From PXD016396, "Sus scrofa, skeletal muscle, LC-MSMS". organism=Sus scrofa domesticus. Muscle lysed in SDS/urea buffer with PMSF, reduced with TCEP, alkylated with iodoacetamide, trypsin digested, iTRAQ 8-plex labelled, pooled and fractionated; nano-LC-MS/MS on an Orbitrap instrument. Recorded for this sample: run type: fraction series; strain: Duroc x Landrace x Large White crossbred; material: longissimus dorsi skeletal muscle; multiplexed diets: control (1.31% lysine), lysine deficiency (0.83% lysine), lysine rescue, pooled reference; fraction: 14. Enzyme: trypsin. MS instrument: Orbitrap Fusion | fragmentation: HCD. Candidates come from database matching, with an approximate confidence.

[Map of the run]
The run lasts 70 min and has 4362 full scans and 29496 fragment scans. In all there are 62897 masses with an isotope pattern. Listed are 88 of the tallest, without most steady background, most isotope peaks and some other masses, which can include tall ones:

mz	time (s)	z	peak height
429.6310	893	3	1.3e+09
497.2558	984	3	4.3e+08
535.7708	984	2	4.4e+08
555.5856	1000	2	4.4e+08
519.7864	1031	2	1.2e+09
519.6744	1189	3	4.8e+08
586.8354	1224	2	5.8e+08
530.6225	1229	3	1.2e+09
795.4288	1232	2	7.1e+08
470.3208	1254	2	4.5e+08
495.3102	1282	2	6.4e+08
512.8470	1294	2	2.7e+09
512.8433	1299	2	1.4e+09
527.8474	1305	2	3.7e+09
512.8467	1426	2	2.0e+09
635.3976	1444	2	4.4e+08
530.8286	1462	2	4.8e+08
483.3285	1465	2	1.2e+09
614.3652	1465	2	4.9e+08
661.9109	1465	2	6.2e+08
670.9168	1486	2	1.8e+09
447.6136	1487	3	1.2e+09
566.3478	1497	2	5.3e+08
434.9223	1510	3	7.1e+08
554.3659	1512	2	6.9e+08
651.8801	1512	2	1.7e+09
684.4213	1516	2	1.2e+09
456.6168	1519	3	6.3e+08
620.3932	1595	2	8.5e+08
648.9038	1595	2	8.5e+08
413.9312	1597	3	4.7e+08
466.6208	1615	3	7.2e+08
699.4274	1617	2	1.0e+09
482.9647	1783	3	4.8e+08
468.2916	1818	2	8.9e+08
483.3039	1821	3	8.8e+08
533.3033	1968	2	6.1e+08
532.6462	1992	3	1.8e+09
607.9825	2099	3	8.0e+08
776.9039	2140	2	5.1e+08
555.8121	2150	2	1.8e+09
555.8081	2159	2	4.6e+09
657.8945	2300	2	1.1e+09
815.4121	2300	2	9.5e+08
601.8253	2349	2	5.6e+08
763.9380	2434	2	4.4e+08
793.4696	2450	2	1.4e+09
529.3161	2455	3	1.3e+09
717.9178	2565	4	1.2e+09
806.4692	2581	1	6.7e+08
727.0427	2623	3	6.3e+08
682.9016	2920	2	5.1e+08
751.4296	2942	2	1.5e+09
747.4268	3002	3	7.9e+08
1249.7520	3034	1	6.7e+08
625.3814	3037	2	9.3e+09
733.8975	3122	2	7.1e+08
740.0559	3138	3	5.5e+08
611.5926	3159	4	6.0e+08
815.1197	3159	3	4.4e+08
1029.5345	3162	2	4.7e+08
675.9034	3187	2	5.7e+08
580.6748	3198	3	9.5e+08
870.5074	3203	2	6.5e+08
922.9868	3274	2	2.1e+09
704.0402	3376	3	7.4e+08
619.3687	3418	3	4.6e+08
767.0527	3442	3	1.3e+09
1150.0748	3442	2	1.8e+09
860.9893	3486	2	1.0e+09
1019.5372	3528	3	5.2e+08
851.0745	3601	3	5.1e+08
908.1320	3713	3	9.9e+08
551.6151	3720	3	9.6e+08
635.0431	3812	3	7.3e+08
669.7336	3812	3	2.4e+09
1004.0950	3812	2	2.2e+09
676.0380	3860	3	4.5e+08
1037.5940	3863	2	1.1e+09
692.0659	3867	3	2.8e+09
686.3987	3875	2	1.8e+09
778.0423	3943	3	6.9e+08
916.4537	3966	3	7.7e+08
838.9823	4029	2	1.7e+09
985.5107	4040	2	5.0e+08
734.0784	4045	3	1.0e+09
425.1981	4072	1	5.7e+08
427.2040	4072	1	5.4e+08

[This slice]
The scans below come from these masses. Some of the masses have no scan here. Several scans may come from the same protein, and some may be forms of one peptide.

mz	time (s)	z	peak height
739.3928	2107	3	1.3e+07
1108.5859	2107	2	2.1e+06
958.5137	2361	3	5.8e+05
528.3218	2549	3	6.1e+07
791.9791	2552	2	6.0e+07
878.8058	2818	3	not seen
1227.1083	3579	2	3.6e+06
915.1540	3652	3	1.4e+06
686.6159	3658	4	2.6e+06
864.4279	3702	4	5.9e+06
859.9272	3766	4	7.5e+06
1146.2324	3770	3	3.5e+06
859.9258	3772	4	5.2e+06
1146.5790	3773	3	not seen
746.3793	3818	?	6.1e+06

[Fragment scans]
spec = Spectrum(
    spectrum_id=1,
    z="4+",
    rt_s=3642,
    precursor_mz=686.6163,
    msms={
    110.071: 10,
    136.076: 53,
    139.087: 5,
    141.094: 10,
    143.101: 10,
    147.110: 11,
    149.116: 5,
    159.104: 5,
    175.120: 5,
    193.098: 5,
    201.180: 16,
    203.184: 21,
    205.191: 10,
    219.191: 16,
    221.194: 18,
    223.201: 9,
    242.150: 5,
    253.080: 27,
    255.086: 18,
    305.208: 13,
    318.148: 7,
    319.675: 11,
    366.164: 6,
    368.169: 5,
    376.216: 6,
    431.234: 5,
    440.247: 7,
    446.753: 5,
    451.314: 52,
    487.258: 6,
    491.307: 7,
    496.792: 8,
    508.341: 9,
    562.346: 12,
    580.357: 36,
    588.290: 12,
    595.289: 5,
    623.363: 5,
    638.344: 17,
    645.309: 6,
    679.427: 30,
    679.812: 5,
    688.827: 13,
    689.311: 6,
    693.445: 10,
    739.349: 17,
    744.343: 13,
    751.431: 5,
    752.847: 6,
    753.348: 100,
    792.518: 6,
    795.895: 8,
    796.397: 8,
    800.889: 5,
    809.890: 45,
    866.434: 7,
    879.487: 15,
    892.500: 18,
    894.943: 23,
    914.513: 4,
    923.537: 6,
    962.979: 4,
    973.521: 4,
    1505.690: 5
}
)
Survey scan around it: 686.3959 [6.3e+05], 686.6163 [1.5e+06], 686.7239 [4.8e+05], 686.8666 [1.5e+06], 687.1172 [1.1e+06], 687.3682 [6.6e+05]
Peak annotations: b11++ (753.348), imm. Y (136.076), y1 (451.314), b12++ (809.890), y2 (580.357), y3 (679.427), b14++ (894.943), b11-H2O++ (744.343), b10++ (688.827), b7++ (588.290), y2-H2O (562.346), b13++ (866.434), y4 (792.518), b5++ (487.258), b9++ (645.309), b11 (1505.690), b12-H2O++ (800.889), b5 (973.521)
Sequences that fit:
* (+304.21)-WNRPDSDGGSEIIGYIVEK(+304.21) - 99%
From: Titin (A0A480SN35)

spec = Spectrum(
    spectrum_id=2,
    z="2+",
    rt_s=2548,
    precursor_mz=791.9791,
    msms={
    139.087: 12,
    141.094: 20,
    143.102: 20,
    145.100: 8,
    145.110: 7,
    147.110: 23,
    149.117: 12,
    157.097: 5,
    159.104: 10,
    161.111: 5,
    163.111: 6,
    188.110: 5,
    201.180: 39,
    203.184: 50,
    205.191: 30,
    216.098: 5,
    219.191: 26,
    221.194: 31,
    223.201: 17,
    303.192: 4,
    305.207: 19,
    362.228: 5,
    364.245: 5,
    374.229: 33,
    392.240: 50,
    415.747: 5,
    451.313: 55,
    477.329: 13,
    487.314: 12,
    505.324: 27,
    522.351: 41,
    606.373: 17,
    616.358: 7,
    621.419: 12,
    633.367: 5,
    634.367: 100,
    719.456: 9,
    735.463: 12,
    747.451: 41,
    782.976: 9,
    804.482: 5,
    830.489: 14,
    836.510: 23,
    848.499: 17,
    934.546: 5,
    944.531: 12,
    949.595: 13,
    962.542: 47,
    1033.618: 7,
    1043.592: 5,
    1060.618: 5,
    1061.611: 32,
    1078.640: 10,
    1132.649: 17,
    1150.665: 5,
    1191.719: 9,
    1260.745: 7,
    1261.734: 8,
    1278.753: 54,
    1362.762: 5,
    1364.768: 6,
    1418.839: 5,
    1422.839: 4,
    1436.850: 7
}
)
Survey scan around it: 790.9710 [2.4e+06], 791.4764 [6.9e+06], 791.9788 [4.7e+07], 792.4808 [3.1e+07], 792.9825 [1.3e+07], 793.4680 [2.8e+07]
Peak annotations: b3 (634.367), y1 (451.313), b1 (392.240), b6 (962.542), y2 (522.351), b4 (747.451), b7 (1061.611), b2 (505.324), y5 (836.510), b8 (1132.649), b5 (848.499), a3 (606.373), b5-H2O (830.489), y6 (949.595), a2 (477.329), y4 (735.463), y3 (621.419), b6-H2O (944.531), b2-H2O (487.314), y7 (1078.640), a4 (719.456), y8 (1191.719), parent-H2O++ (782.976), a7 (1033.618), b3-H2O (616.358), y7-H2O (1060.618), a1 (364.245), int TN (216.098), a6 (934.546), b7-H2O (1043.592)
Sequences that fit:
* (+304.21)-SLEITNVAK(+304.21) - 99%
From: Titin (A0A480SN35)

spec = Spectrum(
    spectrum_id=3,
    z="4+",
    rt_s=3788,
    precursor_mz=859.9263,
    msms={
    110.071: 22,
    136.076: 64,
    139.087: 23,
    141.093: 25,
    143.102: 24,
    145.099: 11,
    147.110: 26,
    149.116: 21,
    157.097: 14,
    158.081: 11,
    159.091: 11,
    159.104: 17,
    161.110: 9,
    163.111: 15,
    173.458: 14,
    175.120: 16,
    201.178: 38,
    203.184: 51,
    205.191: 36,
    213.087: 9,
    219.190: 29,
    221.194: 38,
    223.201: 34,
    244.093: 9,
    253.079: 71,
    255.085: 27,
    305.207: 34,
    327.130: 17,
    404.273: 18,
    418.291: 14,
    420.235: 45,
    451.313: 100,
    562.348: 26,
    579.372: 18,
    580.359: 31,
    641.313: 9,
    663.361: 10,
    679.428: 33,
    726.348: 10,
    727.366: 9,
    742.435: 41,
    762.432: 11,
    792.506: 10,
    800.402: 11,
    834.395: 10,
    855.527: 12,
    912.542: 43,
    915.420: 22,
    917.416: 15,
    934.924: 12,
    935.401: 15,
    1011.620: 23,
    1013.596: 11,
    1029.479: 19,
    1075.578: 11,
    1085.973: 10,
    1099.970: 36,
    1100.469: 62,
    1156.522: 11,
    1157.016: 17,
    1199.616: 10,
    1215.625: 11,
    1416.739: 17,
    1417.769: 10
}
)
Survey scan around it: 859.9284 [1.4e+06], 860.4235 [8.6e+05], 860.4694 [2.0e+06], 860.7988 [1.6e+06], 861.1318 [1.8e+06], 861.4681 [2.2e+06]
Relative to scan 1, this peptide measures about 693.24 Da heavier. Recurring here: that scan's y1, y2, y3 and y4. Shifted by that mass, divided by the ion's charge: that scan's b7++ to 934.924 (b13++ here), b11++ to 1099.970 (b17++ here), b12++ to 1156.522 (b18++ here).
Peak annotations: y1 (451.313), imm. Y (136.076), b17++ isotope (1100.469), b1 (420.235), b17++ (1099.970), y3 (679.428), y2 (580.359), y2-H2O (562.348), b18++ isotope (1157.016), b13++ (934.924), imm. W (159.091), b18++ (1156.522), y4 (792.506)
Sequences that fit:
* (+304.21)-DSMTVC(+57.02)WNRPDSDGGSEIIGYIVEK(+304.21) - 90%
From: Titin (A0A480SN35)

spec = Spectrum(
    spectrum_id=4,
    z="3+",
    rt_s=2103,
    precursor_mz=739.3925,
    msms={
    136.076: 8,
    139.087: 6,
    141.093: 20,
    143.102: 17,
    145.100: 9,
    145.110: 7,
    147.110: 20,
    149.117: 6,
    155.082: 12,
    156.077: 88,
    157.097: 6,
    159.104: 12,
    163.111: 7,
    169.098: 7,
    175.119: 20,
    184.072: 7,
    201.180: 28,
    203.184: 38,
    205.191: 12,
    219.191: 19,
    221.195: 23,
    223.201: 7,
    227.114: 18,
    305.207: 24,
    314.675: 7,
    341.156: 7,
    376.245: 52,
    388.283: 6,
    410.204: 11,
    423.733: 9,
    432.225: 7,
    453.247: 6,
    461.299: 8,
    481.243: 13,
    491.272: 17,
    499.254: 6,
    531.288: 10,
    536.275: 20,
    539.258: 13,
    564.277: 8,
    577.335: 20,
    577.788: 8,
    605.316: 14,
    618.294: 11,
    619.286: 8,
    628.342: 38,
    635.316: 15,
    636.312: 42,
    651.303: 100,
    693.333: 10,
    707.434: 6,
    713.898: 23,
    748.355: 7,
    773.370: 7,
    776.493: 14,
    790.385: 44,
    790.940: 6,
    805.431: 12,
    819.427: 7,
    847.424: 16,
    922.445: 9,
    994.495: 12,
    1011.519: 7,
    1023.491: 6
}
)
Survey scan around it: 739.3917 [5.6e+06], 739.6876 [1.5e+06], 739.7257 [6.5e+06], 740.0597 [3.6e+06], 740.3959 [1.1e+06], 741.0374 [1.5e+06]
Peak annotations: b3 (651.303), y1 (156.077), b1 (376.245), y8 (790.385), y6 (636.312), b7++ (713.898), b2 (536.275), y2 (227.114), b5 (847.424), int PVFK(+304.21) (776.493), int PPTNA (481.243), y5 (539.258), b6 (994.495), int PG (155.082), int PPTN (410.204), y6-H2O (618.294), y7 (693.333), y6-NH3 (619.286), int PGPPTN (564.277), y8-NH3 (773.370), a5 (819.427), y3 (341.156), b4 (748.355), b9++ (790.940)
Sequences that fit:
* (+304.21)-AC(+57.02)DPVFK(+304.21)PGPPTNAH - 99%
From: Titin (A0A480SN35)

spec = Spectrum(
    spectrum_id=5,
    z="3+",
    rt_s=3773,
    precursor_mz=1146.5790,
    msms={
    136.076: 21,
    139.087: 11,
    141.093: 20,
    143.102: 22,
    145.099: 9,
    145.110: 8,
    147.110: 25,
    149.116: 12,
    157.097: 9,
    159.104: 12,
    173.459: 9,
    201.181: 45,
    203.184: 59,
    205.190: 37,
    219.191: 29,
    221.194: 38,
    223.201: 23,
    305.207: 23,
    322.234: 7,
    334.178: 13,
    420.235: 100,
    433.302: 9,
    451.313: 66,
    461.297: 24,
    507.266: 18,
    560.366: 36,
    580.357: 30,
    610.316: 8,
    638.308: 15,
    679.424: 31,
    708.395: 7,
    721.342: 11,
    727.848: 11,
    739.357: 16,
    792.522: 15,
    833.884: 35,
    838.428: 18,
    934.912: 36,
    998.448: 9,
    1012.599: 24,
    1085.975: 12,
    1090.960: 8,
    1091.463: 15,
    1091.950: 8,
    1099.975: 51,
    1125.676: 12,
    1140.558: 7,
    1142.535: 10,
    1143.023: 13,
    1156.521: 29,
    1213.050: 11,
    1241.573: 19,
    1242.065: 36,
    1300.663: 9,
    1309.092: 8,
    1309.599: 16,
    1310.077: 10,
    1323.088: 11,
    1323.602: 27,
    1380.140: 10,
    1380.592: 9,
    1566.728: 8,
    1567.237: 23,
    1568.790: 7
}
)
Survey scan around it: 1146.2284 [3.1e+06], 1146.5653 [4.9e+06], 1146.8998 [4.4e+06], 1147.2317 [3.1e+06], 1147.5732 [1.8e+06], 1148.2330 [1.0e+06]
Peak annotations: b1 (420.235), y1 (451.313), b17++ (1099.975), b20++ isotope (1242.065), b13++ (934.912), b11++ (833.884), y3 (679.424), y2 (580.357), b18++ (1156.521), y6 (1012.599), imm. Y (136.076), b20++ (1241.573), b5 (838.428), b2 (507.266), b4 (739.357), y4 (792.522), b3 (638.308), b17-NH3++ (1091.463), y7 (1125.676), b4-H2O (721.342), b19++ (1213.050), b21++ (1323.088), b9++ (727.848), b6 (998.448), a3 (610.316), b17-H2O++ (1090.960), parent-NH3+++ (1140.558)
Sequences that fit:
* (+304.21)-DSMTVC(+57.02)WNRPDSDGGSEIIGYIVEK(+304.21) via the M+1 peak - 90%
From: Titin (A0A480SN35)

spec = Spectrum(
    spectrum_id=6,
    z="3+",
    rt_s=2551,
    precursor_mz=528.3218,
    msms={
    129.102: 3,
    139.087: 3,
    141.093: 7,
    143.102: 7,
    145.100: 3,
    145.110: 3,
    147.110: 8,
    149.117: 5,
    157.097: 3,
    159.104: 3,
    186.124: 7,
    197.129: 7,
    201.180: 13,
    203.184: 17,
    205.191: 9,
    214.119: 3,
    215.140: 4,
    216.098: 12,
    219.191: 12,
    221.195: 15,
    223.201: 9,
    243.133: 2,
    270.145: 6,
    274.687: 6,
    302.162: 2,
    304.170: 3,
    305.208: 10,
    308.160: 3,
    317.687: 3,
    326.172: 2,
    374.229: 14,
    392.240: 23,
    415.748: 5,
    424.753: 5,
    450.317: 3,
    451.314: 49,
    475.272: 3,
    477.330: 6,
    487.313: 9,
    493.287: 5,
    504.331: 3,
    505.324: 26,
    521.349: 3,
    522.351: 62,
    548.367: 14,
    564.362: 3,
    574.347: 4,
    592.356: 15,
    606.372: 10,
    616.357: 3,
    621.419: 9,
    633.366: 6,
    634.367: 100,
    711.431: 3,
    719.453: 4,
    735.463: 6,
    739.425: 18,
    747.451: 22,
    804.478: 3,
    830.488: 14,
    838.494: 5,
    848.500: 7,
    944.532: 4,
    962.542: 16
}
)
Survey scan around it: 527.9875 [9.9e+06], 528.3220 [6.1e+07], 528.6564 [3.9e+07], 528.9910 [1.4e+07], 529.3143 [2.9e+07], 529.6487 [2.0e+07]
The same neutral mass as scan 2, at another charge and at about the same time. Recurring here: that scan's b3, b4, b5, b6, y1, y2, y3 and y4.
Peak annotations: b3 (634.367), y2 (522.351), y1 (451.314), b2 (505.324), b1 (392.240), b4 (747.451), b6 (962.542), b5-H2O (830.488), int TN (216.098), a3 (606.372), b2-H2O (487.313), y3 (621.419), b5 (848.500), int NV-CO (186.124), a2 (477.330), y4 (735.463), a4 (719.453), b6-H2O (944.532), b3-H2O (616.357), int NV (214.119), int LE (243.133)
Sequences that fit:
* (+304.21)-SLEITNVAK(+304.21) - 99%
From: Titin (A0A480SN35)

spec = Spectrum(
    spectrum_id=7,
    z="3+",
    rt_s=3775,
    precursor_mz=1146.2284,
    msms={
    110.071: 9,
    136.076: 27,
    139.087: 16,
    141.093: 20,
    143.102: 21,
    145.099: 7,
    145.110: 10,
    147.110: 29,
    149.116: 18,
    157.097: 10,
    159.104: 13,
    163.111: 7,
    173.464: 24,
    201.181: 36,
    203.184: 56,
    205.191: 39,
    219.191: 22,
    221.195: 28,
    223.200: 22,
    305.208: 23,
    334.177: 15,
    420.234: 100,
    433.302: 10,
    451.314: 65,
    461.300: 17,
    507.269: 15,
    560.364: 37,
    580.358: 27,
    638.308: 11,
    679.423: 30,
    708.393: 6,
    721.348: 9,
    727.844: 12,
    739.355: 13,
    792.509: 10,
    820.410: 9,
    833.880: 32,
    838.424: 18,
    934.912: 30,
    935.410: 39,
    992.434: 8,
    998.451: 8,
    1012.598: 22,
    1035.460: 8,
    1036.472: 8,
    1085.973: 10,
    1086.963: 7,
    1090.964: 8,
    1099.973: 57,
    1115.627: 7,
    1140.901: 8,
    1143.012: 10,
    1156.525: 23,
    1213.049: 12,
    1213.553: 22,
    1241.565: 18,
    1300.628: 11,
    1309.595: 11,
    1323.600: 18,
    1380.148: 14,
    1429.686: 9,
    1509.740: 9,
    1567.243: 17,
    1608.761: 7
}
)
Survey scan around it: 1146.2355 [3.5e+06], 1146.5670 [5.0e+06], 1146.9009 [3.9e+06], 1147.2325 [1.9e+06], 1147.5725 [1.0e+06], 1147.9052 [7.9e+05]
Same neutral mass as scan 3, in a different charge state and at about the same time. Shared peaks include scan 3's b1, b13++, b17++, b18++, y1, y2, y3 and y4.
Peak annotations: b1 (420.234), y1 (451.314), b17++ (1099.973), b13++ isotope (935.410), b11++ (833.880), y3 (679.423), b13++ (934.912), imm. Y (136.076), y2 (580.358), b18++ (1156.525), y6 (1012.598), b19++ isotope (1213.553), b20++ (1241.565), b5 (838.424), b2 (507.269), int IGY (334.177), b4 (739.355), b9++ (727.844), b19++ (1213.049), b3 (638.308), y4 (792.509), y1-H2O (433.302), b5-H2O (820.410), b4-H2O (721.348), b17-H2O++ (1090.964), b16++ (1035.460), b6 (998.451)
Sequences that fit:
* (+304.21)-DSMTVC(+57.02)WNRPDSDGGSEIIGYIVEK(+304.21) - 99%
From: Titin (A0A480SN35)

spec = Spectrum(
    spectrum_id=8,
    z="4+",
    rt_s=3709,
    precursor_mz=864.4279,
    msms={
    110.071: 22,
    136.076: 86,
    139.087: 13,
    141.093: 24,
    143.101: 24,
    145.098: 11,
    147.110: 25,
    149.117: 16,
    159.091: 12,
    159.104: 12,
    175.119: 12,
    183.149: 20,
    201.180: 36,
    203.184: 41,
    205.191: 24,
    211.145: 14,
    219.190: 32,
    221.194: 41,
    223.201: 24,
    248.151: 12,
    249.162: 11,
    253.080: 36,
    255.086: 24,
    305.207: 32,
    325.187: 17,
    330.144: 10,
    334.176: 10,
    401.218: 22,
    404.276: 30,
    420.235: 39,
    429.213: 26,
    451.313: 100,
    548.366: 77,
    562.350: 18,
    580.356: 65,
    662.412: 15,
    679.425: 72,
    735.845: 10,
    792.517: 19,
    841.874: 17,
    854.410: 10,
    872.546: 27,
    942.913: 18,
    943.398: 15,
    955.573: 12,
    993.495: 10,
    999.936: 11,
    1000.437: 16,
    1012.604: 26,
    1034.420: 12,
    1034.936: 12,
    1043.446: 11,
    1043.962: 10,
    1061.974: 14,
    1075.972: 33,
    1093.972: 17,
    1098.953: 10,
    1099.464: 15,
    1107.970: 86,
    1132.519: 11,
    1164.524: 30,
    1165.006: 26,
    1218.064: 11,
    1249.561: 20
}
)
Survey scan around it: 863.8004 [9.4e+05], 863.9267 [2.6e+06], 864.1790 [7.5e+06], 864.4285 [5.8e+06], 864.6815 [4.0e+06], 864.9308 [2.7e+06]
Peak annotations: y1 (451.313), imm. Y (136.076), b17++ (1107.970), y3 (679.425), y2 (580.356), b1 (420.235), b18++ (1164.524), y6 (1012.604), b20++ (1249.561), y4 (792.517), y2-H2O (562.350), b13++ (942.913), b11++ (841.874), b15++ isotope (1000.437), b17-NH3++ (1099.464), y3-NH3 (662.412), y5 (955.573), b16-NH3++ (1034.936), imm. W (159.091), b15++ (999.936), b16++ (1043.446), b17-H2O++ (1098.953), b5 (854.410), int IGY (334.176), b9++ (735.845)
Sequences that fit:
* (+304.21)-DSM(+15.99)TVC(+57.02)WNRPDSDGGSEIIGYIVEK(+304.21) via the M+2 peak - 98%
From: Titin (A0A480SN35)

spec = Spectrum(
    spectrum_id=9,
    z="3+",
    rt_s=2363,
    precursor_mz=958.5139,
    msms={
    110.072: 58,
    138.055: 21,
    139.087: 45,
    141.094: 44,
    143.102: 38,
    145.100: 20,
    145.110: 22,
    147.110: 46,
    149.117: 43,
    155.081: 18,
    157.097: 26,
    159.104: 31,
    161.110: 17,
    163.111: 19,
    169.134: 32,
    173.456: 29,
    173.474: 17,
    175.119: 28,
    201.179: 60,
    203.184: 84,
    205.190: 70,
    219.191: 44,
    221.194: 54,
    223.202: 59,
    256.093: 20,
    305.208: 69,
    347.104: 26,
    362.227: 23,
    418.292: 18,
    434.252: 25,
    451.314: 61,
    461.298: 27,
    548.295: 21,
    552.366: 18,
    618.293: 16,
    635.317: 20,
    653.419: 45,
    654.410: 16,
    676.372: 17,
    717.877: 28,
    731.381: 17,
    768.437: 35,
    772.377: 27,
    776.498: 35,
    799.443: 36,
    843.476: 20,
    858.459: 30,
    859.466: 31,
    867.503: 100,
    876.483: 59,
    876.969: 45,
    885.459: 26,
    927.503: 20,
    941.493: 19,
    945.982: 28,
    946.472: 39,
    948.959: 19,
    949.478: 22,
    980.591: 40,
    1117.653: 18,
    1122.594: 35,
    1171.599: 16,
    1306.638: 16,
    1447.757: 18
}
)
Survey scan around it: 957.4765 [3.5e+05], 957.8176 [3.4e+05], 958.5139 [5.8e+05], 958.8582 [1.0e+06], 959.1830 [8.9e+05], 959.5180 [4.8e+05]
Peak annotations: y5 (867.503), y1 (451.314), y14++ (876.483), imm. H (110.072), y3 (653.419), y6 (980.591), y12++ (799.443), int PVFK(+304.21) (776.498), b7 (1122.594), y4 (768.437), b3 (347.104), y5++ (434.252), y2 (552.366), y7 (1117.653)
Sequences that fit:
* AC(+57.02)DPVFK(+304.21)PGPPTNAHIVDTTK(+304.21) - 99%
From: Titin (A0A480SN35)

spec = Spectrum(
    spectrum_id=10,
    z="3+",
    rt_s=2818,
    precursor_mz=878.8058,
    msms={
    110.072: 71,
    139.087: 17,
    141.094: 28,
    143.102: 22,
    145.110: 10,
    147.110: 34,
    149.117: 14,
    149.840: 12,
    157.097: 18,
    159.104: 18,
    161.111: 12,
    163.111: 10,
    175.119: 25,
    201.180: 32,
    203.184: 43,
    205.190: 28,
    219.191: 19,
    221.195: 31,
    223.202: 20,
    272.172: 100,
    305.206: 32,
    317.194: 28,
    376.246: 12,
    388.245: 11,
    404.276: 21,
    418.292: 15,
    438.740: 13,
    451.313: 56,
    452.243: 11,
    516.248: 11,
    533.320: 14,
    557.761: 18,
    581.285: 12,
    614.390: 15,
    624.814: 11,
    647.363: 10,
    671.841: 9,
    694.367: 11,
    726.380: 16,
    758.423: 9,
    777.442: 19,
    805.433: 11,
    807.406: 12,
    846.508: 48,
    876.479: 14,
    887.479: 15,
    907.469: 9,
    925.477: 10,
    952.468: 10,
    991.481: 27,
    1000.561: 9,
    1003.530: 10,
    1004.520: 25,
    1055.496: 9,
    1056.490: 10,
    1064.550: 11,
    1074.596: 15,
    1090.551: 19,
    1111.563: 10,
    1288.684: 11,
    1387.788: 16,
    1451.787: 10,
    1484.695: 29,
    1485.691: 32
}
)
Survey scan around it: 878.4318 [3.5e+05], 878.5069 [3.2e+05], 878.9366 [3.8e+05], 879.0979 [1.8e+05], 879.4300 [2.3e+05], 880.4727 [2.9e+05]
Peak annotations: y1 (451.313), b8 (1004.520), b1 (404.276), y3 (777.442), y2 (614.390), y6 (1074.596), b6 (876.479), y12-NH3++ (807.406), b5 (805.433)
Sequences that fit:
* (+304.21)-VSAENAAGVGEPSSPTVYYK(+304.21) - 80%
From: Titin (A0A480SN35), if the peptide is right

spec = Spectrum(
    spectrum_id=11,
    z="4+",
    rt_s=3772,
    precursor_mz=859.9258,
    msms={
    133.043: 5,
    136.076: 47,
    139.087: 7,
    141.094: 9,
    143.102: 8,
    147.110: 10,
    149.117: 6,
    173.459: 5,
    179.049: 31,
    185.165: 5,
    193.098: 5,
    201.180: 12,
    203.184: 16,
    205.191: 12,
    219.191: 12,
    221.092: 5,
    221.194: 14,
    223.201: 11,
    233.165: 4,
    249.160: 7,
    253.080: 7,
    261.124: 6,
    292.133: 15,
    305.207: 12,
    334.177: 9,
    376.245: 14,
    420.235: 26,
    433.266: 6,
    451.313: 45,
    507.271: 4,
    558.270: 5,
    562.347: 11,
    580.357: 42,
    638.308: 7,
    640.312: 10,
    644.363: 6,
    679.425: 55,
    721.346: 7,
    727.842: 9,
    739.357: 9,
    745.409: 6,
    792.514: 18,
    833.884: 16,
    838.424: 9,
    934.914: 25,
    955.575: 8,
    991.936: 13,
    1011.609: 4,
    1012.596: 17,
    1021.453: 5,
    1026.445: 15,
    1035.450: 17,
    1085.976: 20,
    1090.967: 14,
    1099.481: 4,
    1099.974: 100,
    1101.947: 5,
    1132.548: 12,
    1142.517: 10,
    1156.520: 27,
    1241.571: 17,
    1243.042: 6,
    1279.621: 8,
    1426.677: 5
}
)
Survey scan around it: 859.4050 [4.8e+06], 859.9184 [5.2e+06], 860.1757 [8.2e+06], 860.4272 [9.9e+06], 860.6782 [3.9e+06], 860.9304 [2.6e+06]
The same precursor as scan 3 and at about the same time. Shared peaks include that scan's b1, b13++, b17++, b18++, y1, y2, y3 and y4.
Peak annotations: b17++ (1099.974), y3 (679.425), imm. Y (136.076), y1 (451.313), y2 (580.357), b18++ (1156.520), b1 (420.235), b13++ (934.914), y4 (792.514), b16++ (1035.450), y6 (1012.596), b20++ (1241.571), b11++ (833.884), b16-H2O++ (1026.445), b17-H2O++ (1090.967), b15++ (991.936), y2-H2O (562.347), b9++ (727.842), b4 (739.357), b5 (838.424), int IGY (334.177), y5 (955.575), b3 (638.308), b4-H2O (721.346), imm. C(cam) (133.043), int GY-CO (193.098), int GY (221.092), b2 (507.271)
Sequences that fit:
* (+304.21)-DSMTVC(+57.02)WNRPDSDGGSEIIGYIVEK(+304.21) - 99%
From: Titin (A0A480SN35)

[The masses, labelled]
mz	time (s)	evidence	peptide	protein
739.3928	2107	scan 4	(+304.21)-AC(+57.02)DPVFK(+304.21)PGPPTNAH	Titin (A0A480SN35)
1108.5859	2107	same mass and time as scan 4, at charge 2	(+304.21)-AC(+57.02)DPVFK(+304.21)PGPPTNAH	Titin (A0A480SN35)
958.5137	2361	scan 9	AC(+57.02)DPVFK(+304.21)PGPPTNAHIVDTTK(+304.21)	Titin (A0A480SN35)
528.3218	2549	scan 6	(+304.21)-SLEITNVAK(+304.21)	Titin (A0A480SN35)
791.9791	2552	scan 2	(+304.21)-SLEITNVAK(+304.21)	Titin (A0A480SN35)
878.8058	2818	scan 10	(+304.21)-VSAENAAGVGEPSSPTVYYK(+304.21) (uncertain)	Titin (A0A480SN35), if the peptide is right
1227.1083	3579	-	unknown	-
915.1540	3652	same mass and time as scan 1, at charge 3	(+304.21)-WNRPDSDGGSEIIGYIVEK(+304.21)	Titin (A0A480SN35)
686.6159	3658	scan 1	(+304.21)-WNRPDSDGGSEIIGYIVEK(+304.21)	Titin (A0A480SN35)
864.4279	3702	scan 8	(+304.21)-DSM(+15.99)TVC(+57.02)WNRPDSDGGSEIIGYIVEK(+304.21) via the M+2 peak	Titin (A0A480SN35)
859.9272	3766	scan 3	(+304.21)-DSMTVC(+57.02)WNRPDSDGGSEIIGYIVEK(+304.21)	Titin (A0A480SN35)
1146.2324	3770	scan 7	(+304.21)-DSMTVC(+57.02)WNRPDSDGGSEIIGYIVEK(+304.21)	Titin (A0A480SN35)
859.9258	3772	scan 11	(+304.21)-DSMTVC(+57.02)WNRPDSDGGSEIIGYIVEK(+304.21)	Titin (A0A480SN35)
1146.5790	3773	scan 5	(+304.21)-DSMTVC(+57.02)WNRPDSDGGSEIIGYIVEK(+304.21) via the M+1 peak	Titin (A0A480SN35)
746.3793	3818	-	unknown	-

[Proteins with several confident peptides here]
- Scans 1, 2, 3, 4, 5, 6, 7, 8, 9 and 11: 5 peptides of Titin (A0A480SN35). These scans cover residues 18599-18632 and 18688-18708 of its 28113 residues. Scan 10 may belong here too.